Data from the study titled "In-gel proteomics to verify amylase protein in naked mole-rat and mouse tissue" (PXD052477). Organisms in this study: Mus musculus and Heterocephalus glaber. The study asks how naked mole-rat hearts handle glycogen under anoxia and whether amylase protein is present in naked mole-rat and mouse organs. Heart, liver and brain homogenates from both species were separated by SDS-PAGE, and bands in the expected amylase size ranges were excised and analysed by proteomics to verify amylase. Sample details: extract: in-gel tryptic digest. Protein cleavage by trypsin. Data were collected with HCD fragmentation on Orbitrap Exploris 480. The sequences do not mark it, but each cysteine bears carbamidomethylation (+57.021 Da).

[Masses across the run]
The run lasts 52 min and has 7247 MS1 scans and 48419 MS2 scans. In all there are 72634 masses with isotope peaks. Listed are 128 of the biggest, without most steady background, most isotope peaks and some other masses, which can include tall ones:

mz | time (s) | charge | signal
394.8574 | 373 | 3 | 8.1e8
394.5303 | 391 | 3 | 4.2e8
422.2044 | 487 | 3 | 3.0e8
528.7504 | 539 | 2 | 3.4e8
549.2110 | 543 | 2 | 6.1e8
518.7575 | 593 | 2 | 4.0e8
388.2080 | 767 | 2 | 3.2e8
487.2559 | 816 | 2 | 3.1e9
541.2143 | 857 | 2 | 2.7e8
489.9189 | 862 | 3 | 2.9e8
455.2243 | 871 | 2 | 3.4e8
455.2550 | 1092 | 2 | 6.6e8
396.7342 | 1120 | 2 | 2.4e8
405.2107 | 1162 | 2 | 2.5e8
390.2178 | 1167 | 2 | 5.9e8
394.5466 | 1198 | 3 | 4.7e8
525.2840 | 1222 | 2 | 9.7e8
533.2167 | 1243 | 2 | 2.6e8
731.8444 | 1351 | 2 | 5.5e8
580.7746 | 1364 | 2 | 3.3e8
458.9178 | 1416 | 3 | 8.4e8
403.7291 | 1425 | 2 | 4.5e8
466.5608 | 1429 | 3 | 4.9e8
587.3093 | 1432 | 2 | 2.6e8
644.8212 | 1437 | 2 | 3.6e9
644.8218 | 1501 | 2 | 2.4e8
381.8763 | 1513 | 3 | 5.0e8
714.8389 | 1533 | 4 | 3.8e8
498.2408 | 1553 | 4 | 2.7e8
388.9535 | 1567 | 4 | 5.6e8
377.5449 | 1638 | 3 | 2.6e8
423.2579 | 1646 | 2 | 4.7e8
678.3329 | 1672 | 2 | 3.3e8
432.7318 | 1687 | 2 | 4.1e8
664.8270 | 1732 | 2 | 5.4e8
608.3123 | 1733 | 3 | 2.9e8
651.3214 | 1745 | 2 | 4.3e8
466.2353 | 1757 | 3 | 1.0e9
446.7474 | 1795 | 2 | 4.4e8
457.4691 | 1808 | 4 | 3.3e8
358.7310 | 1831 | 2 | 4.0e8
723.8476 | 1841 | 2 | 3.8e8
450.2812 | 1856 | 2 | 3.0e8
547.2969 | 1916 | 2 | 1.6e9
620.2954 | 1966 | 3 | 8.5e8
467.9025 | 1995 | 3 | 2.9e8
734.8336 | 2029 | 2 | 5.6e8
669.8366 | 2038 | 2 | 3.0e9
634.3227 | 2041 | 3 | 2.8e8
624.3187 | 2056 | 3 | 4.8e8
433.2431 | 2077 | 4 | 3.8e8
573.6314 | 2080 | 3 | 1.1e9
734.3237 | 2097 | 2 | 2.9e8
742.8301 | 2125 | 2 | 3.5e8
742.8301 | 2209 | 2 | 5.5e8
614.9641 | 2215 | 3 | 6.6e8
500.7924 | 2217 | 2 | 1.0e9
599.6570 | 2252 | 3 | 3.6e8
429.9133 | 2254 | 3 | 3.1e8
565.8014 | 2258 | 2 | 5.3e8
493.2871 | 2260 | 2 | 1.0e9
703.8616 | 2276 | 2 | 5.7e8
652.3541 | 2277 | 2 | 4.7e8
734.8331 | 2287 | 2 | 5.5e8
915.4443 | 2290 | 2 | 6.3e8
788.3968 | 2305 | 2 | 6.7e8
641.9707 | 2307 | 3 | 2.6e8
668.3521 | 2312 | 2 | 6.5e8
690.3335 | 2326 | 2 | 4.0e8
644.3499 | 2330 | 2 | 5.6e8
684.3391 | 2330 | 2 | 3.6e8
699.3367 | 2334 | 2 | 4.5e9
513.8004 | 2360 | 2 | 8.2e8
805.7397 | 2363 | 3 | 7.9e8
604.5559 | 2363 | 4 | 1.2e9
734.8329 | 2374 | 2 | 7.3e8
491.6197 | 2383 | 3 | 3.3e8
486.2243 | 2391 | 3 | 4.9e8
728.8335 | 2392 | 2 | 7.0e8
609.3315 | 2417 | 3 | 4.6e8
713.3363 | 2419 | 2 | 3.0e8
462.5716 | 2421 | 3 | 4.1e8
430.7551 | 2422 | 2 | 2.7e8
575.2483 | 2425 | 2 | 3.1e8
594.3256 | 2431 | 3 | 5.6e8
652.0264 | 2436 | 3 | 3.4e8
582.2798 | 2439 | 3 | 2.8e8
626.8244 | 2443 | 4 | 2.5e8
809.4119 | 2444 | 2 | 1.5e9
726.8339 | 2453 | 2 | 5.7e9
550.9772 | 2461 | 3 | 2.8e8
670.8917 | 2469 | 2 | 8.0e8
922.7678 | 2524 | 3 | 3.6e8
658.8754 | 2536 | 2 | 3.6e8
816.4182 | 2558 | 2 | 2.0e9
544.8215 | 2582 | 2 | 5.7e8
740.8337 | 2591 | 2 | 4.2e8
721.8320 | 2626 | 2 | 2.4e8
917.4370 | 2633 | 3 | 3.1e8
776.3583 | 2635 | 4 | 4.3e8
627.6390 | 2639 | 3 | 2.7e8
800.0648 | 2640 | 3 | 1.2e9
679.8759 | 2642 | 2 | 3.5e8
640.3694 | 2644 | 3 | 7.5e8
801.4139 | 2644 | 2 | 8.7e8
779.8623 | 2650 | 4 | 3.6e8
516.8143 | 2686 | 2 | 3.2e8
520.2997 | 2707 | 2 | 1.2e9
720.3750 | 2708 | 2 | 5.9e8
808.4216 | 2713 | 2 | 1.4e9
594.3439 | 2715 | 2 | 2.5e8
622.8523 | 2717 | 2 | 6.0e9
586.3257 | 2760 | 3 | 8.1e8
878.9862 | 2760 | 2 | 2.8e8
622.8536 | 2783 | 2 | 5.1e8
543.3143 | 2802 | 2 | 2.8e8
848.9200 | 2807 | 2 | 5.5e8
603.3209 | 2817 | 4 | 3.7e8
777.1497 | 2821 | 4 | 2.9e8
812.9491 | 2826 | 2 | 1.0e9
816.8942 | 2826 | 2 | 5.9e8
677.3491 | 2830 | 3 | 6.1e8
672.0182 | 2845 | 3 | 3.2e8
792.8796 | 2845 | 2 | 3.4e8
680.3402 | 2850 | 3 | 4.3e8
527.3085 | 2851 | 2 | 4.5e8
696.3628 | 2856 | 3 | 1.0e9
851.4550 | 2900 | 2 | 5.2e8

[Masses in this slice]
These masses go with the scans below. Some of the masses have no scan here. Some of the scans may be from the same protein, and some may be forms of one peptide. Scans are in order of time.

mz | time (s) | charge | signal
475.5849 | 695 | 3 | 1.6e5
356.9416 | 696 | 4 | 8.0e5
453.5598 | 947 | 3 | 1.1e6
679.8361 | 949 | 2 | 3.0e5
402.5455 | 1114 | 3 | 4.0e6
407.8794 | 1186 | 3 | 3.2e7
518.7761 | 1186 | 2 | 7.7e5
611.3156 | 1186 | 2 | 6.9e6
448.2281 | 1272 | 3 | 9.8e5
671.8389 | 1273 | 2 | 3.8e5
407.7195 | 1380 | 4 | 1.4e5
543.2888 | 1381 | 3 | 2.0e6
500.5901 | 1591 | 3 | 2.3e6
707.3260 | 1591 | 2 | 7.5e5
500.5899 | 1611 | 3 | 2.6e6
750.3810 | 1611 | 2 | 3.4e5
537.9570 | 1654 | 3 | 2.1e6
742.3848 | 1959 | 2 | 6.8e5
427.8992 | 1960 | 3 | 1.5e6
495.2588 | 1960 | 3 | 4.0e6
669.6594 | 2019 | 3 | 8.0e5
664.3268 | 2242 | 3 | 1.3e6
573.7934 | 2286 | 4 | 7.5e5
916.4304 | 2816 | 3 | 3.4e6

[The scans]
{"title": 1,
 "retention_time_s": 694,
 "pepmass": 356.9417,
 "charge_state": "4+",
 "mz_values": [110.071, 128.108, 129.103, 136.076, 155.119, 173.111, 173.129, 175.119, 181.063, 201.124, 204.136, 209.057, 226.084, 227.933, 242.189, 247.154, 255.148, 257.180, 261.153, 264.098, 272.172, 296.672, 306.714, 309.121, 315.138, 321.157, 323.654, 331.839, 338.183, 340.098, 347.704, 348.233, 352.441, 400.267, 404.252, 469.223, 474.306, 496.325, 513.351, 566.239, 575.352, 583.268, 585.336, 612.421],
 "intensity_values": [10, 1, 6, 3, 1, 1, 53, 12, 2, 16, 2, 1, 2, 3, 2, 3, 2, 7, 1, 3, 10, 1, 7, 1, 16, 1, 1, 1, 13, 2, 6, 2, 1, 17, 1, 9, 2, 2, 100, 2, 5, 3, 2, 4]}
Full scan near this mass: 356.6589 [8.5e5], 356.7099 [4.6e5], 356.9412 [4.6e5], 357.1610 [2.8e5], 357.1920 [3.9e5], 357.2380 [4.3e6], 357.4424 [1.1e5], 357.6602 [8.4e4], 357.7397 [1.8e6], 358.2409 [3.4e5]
Ranked matches:
  LRNHAYEHSLGK 0.90
From: Perilipin-3 (Plin3, Q9DBG5, Mus musculus)
Interpreted peaks: immonium H 110.071; y1-H2O 129.103; immonium Y 136.076; y2 204.136; b4++ 261.153; b5++ 296.672; p-H2O++++ 352.441; y4 404.252

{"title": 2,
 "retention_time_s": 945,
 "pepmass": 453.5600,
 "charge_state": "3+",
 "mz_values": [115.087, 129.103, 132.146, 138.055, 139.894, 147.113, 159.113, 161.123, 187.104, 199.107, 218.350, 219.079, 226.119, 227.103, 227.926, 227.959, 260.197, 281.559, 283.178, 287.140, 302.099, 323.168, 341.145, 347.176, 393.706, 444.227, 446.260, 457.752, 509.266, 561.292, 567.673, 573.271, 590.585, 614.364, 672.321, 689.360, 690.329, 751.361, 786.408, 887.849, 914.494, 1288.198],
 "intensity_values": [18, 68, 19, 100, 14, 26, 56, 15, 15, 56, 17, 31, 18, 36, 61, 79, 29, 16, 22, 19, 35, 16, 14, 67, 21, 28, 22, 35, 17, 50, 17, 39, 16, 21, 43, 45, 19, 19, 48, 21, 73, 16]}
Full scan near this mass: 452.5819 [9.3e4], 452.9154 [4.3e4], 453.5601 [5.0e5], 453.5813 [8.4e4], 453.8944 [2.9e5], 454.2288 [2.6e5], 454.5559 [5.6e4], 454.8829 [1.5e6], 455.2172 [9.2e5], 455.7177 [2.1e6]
Ranked matches:
  KAM[Oxidation]PEPQDGELK 0.99
From: Synaptic vesicle membrane protein VAT-1 homolog-like (Vat1l, Q80TB8, Mus musculus)
Interpreted peaks: y1-H2O 129.103; y1 147.113; y2 260.197; b3-CH4SO 283.178; b5++ 287.140; internal-DGE 302.099; internal-PQD 341.145; b3 347.176; y7++ 393.706; b4 444.227; y4 446.260; y5 561.292; b5 573.271; y6-NH3 672.321; y6 689.360; y7 786.408

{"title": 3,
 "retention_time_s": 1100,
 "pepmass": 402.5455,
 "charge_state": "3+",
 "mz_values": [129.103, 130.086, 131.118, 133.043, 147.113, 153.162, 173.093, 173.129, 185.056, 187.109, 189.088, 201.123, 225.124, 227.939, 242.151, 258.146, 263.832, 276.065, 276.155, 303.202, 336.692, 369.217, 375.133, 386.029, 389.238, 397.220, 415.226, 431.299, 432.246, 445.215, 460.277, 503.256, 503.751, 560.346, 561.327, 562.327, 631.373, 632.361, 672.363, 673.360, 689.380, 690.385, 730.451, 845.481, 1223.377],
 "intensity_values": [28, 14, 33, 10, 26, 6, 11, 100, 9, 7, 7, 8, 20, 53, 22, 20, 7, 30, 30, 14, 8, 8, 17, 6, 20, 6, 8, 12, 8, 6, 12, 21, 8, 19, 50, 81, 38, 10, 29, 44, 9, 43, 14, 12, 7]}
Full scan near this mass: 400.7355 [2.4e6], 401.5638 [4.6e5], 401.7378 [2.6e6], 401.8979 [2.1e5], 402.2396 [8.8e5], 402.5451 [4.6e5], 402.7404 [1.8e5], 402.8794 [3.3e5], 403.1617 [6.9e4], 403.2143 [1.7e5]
Ranked matches:
  TVCDVAEKGVK 0.99
From: Perilipin-3 (Plin3, Q9DBG5, Mus musculus)
Interpreted peaks: y1-H2O 129.103; y1-NH3 130.086; immonium C(cam) 133.043; y1 147.113; a2 173.129; b2 201.123; y3 303.202; internal-VCD 375.133; y4 431.299; y9++ 503.256; y5 560.346; y6 631.373; y7 730.451; y8 845.481

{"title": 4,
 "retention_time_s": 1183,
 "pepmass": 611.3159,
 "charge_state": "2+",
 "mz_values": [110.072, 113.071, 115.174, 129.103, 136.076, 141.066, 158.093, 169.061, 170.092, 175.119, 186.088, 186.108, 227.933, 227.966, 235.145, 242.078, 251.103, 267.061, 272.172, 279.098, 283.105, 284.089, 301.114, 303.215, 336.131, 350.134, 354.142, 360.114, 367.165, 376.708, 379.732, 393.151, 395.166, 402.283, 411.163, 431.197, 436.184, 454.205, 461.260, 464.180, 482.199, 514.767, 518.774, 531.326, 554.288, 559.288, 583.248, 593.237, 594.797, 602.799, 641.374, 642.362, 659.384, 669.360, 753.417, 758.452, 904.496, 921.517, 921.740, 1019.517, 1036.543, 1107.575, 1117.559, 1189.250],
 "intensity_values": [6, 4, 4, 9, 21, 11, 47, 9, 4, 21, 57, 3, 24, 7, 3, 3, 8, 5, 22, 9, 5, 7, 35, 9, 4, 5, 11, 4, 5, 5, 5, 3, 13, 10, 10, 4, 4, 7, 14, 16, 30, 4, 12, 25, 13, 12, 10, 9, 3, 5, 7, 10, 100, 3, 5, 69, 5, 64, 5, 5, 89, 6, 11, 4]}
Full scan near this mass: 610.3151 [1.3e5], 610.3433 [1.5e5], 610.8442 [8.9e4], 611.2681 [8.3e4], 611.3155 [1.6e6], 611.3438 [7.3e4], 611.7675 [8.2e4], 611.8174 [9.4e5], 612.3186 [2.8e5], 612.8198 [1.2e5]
Ranked matches:
  NADYVQEVKR 0.99
From: Synaptic vesicle membrane protein VAT-1 homolog-like (Vat1l, Q80TB8, Mus musculus)
Interpreted peaks: immonium Y 136.076; a2 158.093; b2-NH3 169.061; y1 175.119; b2 186.088; internal-DY-CO 251.103; internal-DY 279.098; b3-H2O 283.105; b3-NH3 284.089; b3 301.114; y2 303.215; internal-ADY 350.134; y6++ 379.732; y3 402.283; a4 436.184; y7++ 461.260; b4 464.180; y8++ 518.774; y4 531.326; y9++ 554.288; p-NH3++ 602.799; y5-H2O 641.374; y5-NH3 642.362; y5 659.384; y6 758.452; y7-NH3 904.496; y7 921.517; y8-NH3 1019.517; y8 1036.543; y9 1107.575

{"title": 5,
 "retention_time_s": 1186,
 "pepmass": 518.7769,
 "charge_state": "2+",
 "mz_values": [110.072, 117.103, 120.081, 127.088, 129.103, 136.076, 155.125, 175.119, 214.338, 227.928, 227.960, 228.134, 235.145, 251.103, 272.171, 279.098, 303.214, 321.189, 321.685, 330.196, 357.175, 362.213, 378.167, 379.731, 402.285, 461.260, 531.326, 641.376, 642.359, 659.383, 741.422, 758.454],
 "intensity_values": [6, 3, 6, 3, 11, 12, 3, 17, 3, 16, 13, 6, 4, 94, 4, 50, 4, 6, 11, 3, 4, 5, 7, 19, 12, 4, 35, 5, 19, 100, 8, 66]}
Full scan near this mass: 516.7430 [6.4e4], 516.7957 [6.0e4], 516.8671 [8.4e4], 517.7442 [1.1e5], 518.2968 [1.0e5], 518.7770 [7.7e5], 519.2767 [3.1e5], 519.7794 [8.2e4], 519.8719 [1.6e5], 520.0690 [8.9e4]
Relative to scan 4, the neutral mass is about 185.08 Da lighter. The two peak together, so the shorter may have broken off the longer in the ion source. The peaks in common include scan 4's y1, y2, y3, y4, y5, y6, y6++ and y7++. Shifted by that mass: that scan's b4 to 279.098 (b2 here).
Ranked matches:
  DYVQEVKR 0.99
From: Synaptic vesicle membrane protein VAT-1 homolog-like (Vat1l, Q80TB8, Mus musculus)
Interpreted peaks: immonium Y 136.076; y1 175.119; internal-VQ 228.134; a2 251.103; b2 279.098; y2 303.214; y5-H2O++ 321.189; y5-NH3++ 321.685; y5++ 330.196; internal-VQE 357.175; b3 378.167; y6++ 379.731; y3 402.285; y7++ 461.260; y4 531.326; y5-H2O 641.376; y5-NH3 642.359; y5 659.383; y6-NH3 741.422; y6 758.454

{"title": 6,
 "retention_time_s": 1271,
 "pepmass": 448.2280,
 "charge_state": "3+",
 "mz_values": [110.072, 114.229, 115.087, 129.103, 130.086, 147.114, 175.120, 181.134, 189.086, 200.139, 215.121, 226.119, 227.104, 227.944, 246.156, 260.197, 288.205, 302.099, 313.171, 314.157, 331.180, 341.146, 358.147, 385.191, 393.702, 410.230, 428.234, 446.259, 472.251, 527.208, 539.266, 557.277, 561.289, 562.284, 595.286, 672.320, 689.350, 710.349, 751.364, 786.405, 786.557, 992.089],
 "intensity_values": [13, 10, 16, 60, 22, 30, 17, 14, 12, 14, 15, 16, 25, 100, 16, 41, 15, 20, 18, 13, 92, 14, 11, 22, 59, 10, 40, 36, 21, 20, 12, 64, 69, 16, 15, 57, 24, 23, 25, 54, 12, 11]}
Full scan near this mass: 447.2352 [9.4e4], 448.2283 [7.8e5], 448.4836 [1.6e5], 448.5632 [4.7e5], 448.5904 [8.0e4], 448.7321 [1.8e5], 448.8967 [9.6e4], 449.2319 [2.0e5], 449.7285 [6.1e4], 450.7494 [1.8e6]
Compared with scan 2, the neutral mass is about 16.00 Da lighter. Shared peaks include scan 2's y1, y2, y4, y5, y6, y7 and y7++. Shifted by that mass: that scan's b3 to 331.180, b4 to 428.234, b5 to 557.277.
Ranked matches:
  KAMPEPQDGELK 0.99
From: Synaptic vesicle membrane protein VAT-1 homolog-like (Vat1l, Q80TB8, Mus musculus)
Interpreted peaks: y1-H2O 129.103; y1-NH3 130.086; y1 147.114; b2 200.139; y4-NH3++ 215.121; internal-PQ 226.119; internal-PE 227.104; y2 260.197; internal-DGE 302.099; b3-H2O 313.171; b3-NH3 314.157; b3 331.180; internal-PQD 341.146; internal-MPE 358.147; y7-NH3++ 385.191; y7++ 393.702; b4-H2O 410.230; b4 428.234; y4 446.259; internal-PQDGE 527.208; b5-H2O 539.266; b5 557.277; y5 561.289; y6-NH3 672.320; y6 689.350; y7 786.405

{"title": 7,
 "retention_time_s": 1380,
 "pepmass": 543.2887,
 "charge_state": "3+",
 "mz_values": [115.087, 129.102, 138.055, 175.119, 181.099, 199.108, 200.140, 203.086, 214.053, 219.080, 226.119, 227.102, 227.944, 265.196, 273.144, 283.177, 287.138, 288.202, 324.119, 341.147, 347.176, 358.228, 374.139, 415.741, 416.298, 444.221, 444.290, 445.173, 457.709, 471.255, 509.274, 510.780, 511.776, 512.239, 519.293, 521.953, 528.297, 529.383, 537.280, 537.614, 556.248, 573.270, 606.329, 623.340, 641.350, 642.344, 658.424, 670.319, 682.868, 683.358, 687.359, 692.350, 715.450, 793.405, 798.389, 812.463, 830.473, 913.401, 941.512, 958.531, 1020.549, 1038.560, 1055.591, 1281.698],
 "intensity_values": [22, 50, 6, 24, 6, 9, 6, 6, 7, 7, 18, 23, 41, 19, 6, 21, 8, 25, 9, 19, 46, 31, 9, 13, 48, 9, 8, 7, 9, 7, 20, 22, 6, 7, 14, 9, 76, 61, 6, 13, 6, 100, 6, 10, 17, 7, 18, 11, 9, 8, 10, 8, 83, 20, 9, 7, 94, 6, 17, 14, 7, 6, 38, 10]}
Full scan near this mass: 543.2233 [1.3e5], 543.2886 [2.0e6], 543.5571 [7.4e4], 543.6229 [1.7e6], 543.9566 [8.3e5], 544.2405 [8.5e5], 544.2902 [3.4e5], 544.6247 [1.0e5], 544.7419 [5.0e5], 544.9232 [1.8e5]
Against scan 2, the neutral mass is about 269.19 Da heavier. Recurring here: scan 2's b3, b4, b5 and b5++. Moved by the same mass: scan 2's y1 to 416.298 (y3 here), y2 to 529.383 (y4 here), y4 to 715.450 (y6 here), y5 to 830.473 (y7 here), y6 to 958.531 (y8 here).
Ranked matches:
  KAM[Oxidation]PEPQDGELKIR 0.99
From: Synaptic vesicle membrane protein VAT-1 homolog-like (Vat1l, Q80TB8, Mus musculus)
Interpreted peaks: y1 175.119; internal-PE-CO 199.108; b2 200.140; internal-AM[Oxidation] 219.080; internal-PQ 226.119; internal-PE 227.102; y4++ 265.196; b3-CH4SO 283.177; b5++ 287.138; y2 288.202; internal-PQD 341.147; b3 347.176; y6++ 358.228; internal-M[Oxidation]PE 374.139; y7++ 415.741; y3 416.298; b4 444.221; internal-AM[Oxidation]PE 445.173; y8-NH3++ 471.255; b5-CH4SO 509.274; y9-H2O++ 519.293; p-CH4SO+++ 521.953; y9++ 528.297; y4 529.383; p-H2O+++ 537.280; p-NH3+++ 537.614; b5-NH3 556.248; b5 573.270; b6-CH4SO 606.329; y11++ 641.350; y5 658.424; b6 670.319; y6 715.450; b7 798.389; y7-H2O 812.463; y7 830.473; b8 913.401; y8-NH3 941.512; y8 958.531; y9-NH3 1038.560; y9 1055.591; y11 1281.698

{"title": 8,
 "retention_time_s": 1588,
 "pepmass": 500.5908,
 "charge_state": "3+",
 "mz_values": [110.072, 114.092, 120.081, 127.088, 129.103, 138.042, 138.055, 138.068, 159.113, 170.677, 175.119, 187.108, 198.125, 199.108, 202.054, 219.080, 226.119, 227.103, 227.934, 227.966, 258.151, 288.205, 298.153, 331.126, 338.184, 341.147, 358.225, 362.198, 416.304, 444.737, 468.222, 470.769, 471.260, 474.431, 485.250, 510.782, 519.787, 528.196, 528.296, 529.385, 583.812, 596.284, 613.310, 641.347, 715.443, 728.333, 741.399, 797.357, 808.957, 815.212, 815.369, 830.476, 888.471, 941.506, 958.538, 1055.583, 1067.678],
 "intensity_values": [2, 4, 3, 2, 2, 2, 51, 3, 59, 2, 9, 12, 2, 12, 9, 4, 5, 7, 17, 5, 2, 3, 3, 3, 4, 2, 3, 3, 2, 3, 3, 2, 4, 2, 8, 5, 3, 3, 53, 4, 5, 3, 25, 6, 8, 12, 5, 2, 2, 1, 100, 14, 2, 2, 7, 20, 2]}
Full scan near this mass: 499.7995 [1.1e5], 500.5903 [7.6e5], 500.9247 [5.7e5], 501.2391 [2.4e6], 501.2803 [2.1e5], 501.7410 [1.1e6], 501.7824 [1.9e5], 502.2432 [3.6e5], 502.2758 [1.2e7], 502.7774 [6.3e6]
Against scan 7, the neutral mass is about 128.09 Da lighter. Recurring here: that scan's y4, y6, y6++, y7, y8, y9, y9++ and y11++. Moved by the same mass: scan 7's b3 to 219.080 (b2 here).
Ranked matches:
  AM[Oxidation]PEPQDGELKIR 0.99
From: Synaptic vesicle membrane protein VAT-1 homolog-like (Vat1l, Q80TB8, Mus musculus)
Interpreted peaks: y1 175.119; b2 219.080; y2 288.205; internal-PQD 341.147; y6++ 358.225; y3 416.304; y8-H2O++ 470.769; y8-NH3++ 471.260; y9-NH3++ 519.787; y9++ 528.296; y4 529.385; y10-H2O++ 583.812; y11++ 641.347; y6 715.443; y7 830.476; y8-NH3 941.506; y8 958.538; y9 1055.583
Probable co-eluting peptide: SVSDQFYR (2+), giving b2 187.108; y2 338.184; y3 485.250; y4 613.310; y5 728.333; y6 815.369

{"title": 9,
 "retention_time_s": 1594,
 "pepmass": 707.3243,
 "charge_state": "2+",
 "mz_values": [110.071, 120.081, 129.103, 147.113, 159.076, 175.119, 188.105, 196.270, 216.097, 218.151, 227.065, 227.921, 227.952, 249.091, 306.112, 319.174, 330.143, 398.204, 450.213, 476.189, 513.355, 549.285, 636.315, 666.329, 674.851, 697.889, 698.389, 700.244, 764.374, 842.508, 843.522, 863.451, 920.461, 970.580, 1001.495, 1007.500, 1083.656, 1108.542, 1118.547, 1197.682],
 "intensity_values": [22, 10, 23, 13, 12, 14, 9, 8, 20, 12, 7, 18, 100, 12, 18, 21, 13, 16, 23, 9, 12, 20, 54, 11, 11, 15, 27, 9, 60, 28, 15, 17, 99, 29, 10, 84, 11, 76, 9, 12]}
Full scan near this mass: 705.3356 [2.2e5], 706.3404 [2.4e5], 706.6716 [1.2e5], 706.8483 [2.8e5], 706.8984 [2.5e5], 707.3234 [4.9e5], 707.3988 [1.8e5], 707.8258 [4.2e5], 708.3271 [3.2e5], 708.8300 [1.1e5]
Ranked matches:
  SAM[Oxidation]TSGVQSVMGSR 0.90
From: Perilipin-3 (Plin3, Q9DBG5, Mus musculus)
Interpreted peaks: b2 159.076; y1 175.119; internal-M[Oxidation]T 249.091; b3 306.112; y3 319.174; y4 450.213; b5-H2O 476.189; y5 549.285; y6 636.315; y7 764.374; y8 863.451; y9 920.461; y10 1007.500; y11 1108.542
Probable co-eluting peptide: QSNIQTLDRPIK (2+), giving y1 147.113; b2 216.097; b3 330.143; y4 513.355; y7 842.508; y9 1083.656

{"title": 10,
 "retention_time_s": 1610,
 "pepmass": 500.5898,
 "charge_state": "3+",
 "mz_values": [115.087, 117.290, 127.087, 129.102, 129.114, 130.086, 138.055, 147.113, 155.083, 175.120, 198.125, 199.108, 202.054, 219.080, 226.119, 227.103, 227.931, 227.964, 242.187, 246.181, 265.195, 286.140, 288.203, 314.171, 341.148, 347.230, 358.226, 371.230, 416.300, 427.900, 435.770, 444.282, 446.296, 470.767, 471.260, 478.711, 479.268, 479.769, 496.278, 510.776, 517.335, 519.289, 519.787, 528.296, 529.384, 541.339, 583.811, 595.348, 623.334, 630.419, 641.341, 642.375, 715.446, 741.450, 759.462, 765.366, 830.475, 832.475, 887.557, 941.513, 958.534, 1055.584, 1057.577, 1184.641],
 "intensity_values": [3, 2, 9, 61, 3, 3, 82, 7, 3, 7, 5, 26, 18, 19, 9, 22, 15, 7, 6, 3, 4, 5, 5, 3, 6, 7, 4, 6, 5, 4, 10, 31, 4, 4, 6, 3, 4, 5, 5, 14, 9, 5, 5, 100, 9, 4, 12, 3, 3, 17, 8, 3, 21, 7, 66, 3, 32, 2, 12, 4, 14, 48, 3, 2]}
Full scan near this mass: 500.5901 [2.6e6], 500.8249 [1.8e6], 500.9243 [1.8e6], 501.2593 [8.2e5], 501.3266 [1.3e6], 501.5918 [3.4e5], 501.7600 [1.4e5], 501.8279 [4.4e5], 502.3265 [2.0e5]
Same precursor as scan 8 and at about the same time. The peaks in common include scan 8's y4, y6, y6++, y7, y8, y9, y9++ and y11++.
Ranked matches:
  AM[Oxidation]PEPQDGELKIR 0.99
From: Synaptic vesicle membrane protein VAT-1 homolog-like (Vat1l, Q80TB8, Mus musculus)
Interpreted peaks: immonium R 129.114; b2-CH4SO 155.083; y1 175.120; b2 219.080; y4++ 265.195; y2 288.203; internal-PQD 341.148; y6++ 358.226; internal-ELK 371.230; y3 416.300; y11+++ 427.900; y8-H2O++ 470.767; y8-NH3++ 471.260; y8++ 479.769; y9-H2O++ 519.289; y9-NH3++ 519.787; y9++ 528.296; y4 529.384; y10-H2O++ 583.811; y11++ 641.341; y6 715.446; y7 830.475; y8-NH3 941.513; y8 958.534; y9 1055.584; y10 1184.641

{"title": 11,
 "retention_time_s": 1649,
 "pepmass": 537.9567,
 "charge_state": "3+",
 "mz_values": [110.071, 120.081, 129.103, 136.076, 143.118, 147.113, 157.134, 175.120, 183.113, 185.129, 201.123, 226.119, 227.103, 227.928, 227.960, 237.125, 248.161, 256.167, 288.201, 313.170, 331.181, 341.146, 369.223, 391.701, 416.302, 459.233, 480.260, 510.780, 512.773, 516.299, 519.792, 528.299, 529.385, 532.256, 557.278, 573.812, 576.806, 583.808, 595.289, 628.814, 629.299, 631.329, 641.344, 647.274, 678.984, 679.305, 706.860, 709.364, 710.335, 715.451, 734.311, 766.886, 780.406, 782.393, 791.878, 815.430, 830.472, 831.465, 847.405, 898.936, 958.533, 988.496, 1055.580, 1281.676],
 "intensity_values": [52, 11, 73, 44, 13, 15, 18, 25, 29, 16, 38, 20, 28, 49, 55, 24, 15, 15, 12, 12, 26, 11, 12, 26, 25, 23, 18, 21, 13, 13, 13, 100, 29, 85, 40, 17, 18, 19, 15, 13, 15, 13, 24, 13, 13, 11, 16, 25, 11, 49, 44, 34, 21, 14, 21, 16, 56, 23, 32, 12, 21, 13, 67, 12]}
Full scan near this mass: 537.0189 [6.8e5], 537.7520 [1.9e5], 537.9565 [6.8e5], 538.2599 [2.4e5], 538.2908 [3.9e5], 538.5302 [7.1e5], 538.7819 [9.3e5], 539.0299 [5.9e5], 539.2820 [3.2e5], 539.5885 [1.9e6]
Against scan 7, the neutral mass is about 16.00 Da lighter. The peaks in common include scan 7's y4, y6, y7, y8, y9, y9++, y11 and y11++. Moved by the same mass: scan 7's b3 to 331.181, b5 to 557.278, b7 to 782.393.
Ranked matches:
  KAMPEPQDGELKIR 0.99
From: Synaptic vesicle membrane protein VAT-1 homolog-like (Vat1l, Q80TB8, Mus musculus)
Interpreted peaks: y1 175.120; b2-NH3 183.113; y2 288.201; b3-H2O 313.170; b3 331.181; internal-PQD 341.146; b7++ 391.701; y3 416.302; y9-NH3++ 519.792; y9++ 528.299; y4 529.385; b5 557.278; y10-H2O++ 583.808; y11++ 641.344; y12++ 706.860; y6 715.451; b7 782.393; y7 830.472; y8 958.533; y9 1055.580; y11 1281.676

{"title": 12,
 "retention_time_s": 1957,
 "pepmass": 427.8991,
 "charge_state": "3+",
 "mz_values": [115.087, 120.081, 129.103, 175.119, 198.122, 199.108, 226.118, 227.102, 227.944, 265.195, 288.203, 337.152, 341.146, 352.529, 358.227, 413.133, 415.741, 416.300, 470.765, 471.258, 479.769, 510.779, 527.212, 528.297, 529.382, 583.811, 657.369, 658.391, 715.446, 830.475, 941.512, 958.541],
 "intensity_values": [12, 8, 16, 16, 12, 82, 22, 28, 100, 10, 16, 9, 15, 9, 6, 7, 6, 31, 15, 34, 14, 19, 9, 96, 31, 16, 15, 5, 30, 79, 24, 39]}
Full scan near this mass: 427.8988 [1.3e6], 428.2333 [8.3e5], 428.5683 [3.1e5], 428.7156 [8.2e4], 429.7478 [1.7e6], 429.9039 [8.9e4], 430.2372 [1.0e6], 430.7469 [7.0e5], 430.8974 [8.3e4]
Against scan 11, this peptide measures about 330.17 Da lighter. Shared peaks include that scan's y1, y2, y3, y4, y6, y7 and y9++. Moved by the same mass: scan 11's b5 to 227.102 (b2 here).
Ranked matches:
  PEPQDGELKIR 0.99
From: Synaptic vesicle membrane protein VAT-1 homolog-like (Vat1l, Q80TB8, Mus musculus)
Interpreted peaks: y1 175.119; internal-PQ-CO 198.122; a2 199.108; internal-PQ 226.118; b2 227.102; y4++ 265.195; y2 288.203; internal-PQD 341.146; y6++ 358.227; y7++ 415.741; y3 416.300; y8-H2O++ 470.765; y8-NH3++ 471.258; y8++ 479.769; internal-PQDGE 527.212; y9++ 528.297; y4 529.382; y10-H2O++ 583.811; y6 715.446; y7 830.475; y8-NH3 941.512

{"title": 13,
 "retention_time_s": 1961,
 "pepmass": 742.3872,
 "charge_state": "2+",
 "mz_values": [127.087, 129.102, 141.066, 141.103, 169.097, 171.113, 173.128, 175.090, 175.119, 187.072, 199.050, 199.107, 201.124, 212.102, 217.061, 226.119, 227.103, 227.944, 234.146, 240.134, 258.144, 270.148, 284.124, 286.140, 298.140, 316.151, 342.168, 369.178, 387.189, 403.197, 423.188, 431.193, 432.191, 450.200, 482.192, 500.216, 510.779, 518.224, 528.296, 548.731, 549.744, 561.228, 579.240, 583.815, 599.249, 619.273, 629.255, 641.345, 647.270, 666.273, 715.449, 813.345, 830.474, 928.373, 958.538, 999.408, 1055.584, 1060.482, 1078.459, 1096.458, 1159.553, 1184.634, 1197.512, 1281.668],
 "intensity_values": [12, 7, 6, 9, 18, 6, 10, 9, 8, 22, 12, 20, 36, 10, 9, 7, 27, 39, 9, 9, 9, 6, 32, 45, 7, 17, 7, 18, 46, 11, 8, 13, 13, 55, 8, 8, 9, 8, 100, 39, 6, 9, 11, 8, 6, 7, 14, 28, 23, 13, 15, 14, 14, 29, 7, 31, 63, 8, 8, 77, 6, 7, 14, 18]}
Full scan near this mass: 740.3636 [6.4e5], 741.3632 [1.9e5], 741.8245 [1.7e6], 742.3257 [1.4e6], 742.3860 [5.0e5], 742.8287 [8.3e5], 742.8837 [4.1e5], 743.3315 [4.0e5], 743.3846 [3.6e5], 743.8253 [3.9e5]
Compared with scan 10, the neutral mass is about 15.99 Da lighter. Shared peaks include that scan's y1, y6, y7, y8, y9, y9++, y10 and y11++.
Ranked matches:
  AMPEPQDGELKIR 0.99
From: Synaptic vesicle membrane protein VAT-1 homolog-like (Vat1l, Q80TB8, Mus musculus)
Interpreted peaks: a2 175.090; y1 175.119; y9++ 528.296; y10-H2O++ 583.815; y11++ 641.345; y6 715.449; y7 830.474; y8 958.538; y9 1055.584; y10 1184.634

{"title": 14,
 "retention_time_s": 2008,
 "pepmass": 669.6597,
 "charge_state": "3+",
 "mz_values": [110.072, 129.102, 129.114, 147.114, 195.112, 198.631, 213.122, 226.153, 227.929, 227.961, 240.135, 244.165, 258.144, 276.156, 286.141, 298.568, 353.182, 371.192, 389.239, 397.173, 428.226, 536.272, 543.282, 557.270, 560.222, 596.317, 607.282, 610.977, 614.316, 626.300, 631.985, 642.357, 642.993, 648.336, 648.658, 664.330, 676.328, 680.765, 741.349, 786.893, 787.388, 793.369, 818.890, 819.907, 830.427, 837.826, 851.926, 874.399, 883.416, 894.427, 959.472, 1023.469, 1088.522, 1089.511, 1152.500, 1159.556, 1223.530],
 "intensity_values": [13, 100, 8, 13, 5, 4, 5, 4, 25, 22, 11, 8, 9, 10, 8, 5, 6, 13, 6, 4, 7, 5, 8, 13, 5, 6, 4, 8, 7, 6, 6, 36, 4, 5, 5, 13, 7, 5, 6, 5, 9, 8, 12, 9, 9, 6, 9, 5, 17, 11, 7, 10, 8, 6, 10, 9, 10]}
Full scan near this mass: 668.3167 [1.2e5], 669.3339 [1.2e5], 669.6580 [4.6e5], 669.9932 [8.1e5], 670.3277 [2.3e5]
Ranked matches:
  [Acetyl]-AKEGVEKAEETEQM[Oxidation]IEK 0.99
From: Synaptic vesicle membrane protein VAT-1 homolog-like (Vat1l, Q80TB8, Mus musculus)
Interpreted peaks: y1-H2O 129.102; y1 147.114; y2-H2O 258.144; y2 276.156; internal-EGV 286.141; b3-H2O 353.182; b3 371.192; y3 389.239; b8++ 428.226; y4 536.272; b10++ 557.270; y5 664.330; y11++ 676.328; y14-CH4SO++ 786.893; y14-CH4SO++ iso1 787.388; y6 793.369; y14++ 818.890; y7-CH4SO 830.427; y15-H2O++ 874.399; y15++ 883.416; y7 894.427; y8-CH4SO 959.472; y8 1023.469; y9 1152.500; y10 1223.530

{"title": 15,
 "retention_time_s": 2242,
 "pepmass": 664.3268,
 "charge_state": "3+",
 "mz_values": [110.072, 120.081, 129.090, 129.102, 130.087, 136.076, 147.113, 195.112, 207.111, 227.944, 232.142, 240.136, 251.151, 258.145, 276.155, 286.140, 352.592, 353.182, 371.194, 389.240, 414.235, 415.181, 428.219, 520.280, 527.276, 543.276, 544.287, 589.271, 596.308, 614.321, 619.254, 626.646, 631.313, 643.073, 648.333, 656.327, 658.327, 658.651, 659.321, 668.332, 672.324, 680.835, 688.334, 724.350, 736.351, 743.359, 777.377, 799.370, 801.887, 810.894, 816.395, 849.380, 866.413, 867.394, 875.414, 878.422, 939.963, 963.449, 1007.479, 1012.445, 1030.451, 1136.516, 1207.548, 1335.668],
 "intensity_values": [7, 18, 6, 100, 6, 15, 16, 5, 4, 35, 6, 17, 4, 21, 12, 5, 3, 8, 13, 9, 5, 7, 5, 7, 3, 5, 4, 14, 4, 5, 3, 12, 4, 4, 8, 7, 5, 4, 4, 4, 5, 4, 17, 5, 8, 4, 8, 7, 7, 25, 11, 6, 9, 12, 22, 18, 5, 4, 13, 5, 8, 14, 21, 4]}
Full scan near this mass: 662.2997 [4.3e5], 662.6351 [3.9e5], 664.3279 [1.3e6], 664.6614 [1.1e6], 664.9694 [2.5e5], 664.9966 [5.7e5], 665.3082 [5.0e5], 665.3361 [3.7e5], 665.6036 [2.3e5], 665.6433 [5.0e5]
Against scan 14, this peptide measures about 16.00 Da lighter. Recurring here: scan 14's b3, y1, y2 and y3. Moved by the same mass: that scan's y4 to 520.280, y5 to 648.333, y6 to 777.377, y7 to 878.422, y8 to 1007.479.
Ranked matches:
  [Acetyl]-AKEGVEKAEETEQMIEK 0.99
From: Synaptic vesicle membrane protein VAT-1 homolog-like (Vat1l, Q80TB8, Mus musculus)
Interpreted peaks: y1-H2O 129.102; y1-NH3 130.087; y1 147.113; y2-H2O 258.145; y2 276.155; internal-EGV 286.140; b3-H2O 353.182; b3 371.194; y3 389.240; internal-KEGV 414.235; internal-EGVE 415.181; b4 428.219; y4 520.280; b5 527.276; y16+++ 626.646; y5-NH3 631.313; y5 648.333; b6 656.327; p-H2O+++ 658.327; p-NH3+++ 658.651; y11-H2O++ 659.321; y11++ 668.332; b12++ 672.324; b13++ 736.351; y6 777.377; y14-H2O++ 801.887; y14++ 810.894; y15-H2O++ 866.413; y15++ 875.414; y7 878.422; y8 1007.479; y9 1136.516; y10 1207.548; y11 1335.668

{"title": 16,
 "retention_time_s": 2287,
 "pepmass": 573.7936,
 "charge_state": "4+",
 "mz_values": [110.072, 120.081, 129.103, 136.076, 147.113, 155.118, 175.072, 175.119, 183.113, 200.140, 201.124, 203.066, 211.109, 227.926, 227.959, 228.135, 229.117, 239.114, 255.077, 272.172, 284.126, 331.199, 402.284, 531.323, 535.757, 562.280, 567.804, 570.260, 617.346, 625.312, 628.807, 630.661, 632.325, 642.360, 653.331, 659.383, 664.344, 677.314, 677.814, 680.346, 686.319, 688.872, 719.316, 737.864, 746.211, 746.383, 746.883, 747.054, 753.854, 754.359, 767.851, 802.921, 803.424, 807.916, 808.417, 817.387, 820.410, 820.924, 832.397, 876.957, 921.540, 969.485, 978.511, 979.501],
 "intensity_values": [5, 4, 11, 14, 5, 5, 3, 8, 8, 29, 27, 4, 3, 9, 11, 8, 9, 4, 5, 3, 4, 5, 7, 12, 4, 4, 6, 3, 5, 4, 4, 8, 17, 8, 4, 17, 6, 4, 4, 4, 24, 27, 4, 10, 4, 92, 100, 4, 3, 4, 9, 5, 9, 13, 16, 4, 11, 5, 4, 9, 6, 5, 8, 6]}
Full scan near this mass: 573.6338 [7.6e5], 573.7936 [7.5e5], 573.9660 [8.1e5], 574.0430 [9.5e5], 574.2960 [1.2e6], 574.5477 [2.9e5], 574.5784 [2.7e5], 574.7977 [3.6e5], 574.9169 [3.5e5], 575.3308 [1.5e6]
Relative to scan 4, the neutral mass is about 1070.53 Da heavier. Recurring here: scan 4's y1, y3, y4 and y5.
Ranked matches:
  DSVTHLFDRNADYVQEVKR 0.99
From: Synaptic vesicle membrane protein VAT-1 homolog-like (Vat1l, Q80TB8, Mus musculus)
Interpreted peaks: immonium H 110.072; immonium F 120.081; immonium Y 136.076; a2 175.072; y1 175.119; internal-VT-H2O 183.113; internal-VQ-CO 200.140; internal-VT 201.124; b2 203.066; internal-EV-H2O 211.109; internal-VQ 228.135; internal-EV 229.117; internal-TH 239.114; b3-H2O 284.126; y3 402.284; y4 531.323; b11++ 628.807; y15+++ 630.661; y5-NH3 642.360; b6 653.331; y5 659.383; y16+++ 664.344; b12-H2O++ 677.314; b12-H2O++ iso1 677.814; b12++ 686.319; y12++ 746.883; b13++ 767.851; b14++ 817.387; y13++ 820.410; y14++ 876.957

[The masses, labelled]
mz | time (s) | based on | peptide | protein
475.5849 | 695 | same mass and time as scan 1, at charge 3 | LRNHAYEHSLGK | Plin3
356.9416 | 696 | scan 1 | LRNHAYEHSLGK | Plin3
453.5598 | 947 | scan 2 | KAM[Oxidation]PEPQDGELK | Vat1l
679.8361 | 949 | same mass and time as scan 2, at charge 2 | KAM[Oxidation]PEPQDGELK | Vat1l
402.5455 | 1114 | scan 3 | TVCDVAEKGVK | Plin3
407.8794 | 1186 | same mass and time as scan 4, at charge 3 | NADYVQEVKR | Vat1l
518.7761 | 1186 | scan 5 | DYVQEVKR | Vat1l
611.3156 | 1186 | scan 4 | NADYVQEVKR | Vat1l
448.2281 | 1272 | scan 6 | KAMPEPQDGELK | Vat1l
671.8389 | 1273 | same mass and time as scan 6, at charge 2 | KAMPEPQDGELK | Vat1l
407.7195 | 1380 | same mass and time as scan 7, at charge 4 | KAM[Oxidation]PEPQDGELKIR | Vat1l
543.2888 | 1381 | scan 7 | KAM[Oxidation]PEPQDGELKIR | Vat1l
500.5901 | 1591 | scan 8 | AM[Oxidation]PEPQDGELKIR | Vat1l
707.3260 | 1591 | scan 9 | SAM[Oxidation]TSGVQSVMGSR | Plin3
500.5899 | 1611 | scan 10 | AM[Oxidation]PEPQDGELKIR | Vat1l
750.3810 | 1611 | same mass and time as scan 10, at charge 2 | AM[Oxidation]PEPQDGELKIR | Vat1l
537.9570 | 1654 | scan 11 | KAMPEPQDGELKIR | Vat1l
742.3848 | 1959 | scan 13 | AMPEPQDGELKIR | Vat1l
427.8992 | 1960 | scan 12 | PEPQDGELKIR | Vat1l
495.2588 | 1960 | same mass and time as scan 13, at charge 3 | AMPEPQDGELKIR | Vat1l
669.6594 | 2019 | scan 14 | [Acetyl]-AKEGVEKAEETEQM[Oxidation]IEK | Vat1l
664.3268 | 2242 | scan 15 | [Acetyl]-AKEGVEKAEETEQMIEK | Vat1l
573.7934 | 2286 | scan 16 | DSVTHLFDRNADYVQEVKR | Vat1l
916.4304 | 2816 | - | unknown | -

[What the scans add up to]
- Scans 1, 3 and 9: 3 peptides of Perilipin-3 (Plin3, Q9DBG5, Mus musculus). These scans cover residues 58-68, 171-184 and 250-261 of its 437 residues.
- Scans 2, 4, 5, 6, 7, 8, 10, 11, 12, 13, 14, 15 and 16: 8 peptides of Synaptic vesicle membrane protein VAT-1 homolog-like (Vat1l, Q80TB8, Mus musculus). These scans cover residues 2-18, 59-72 and 221-239 of its 417 residues.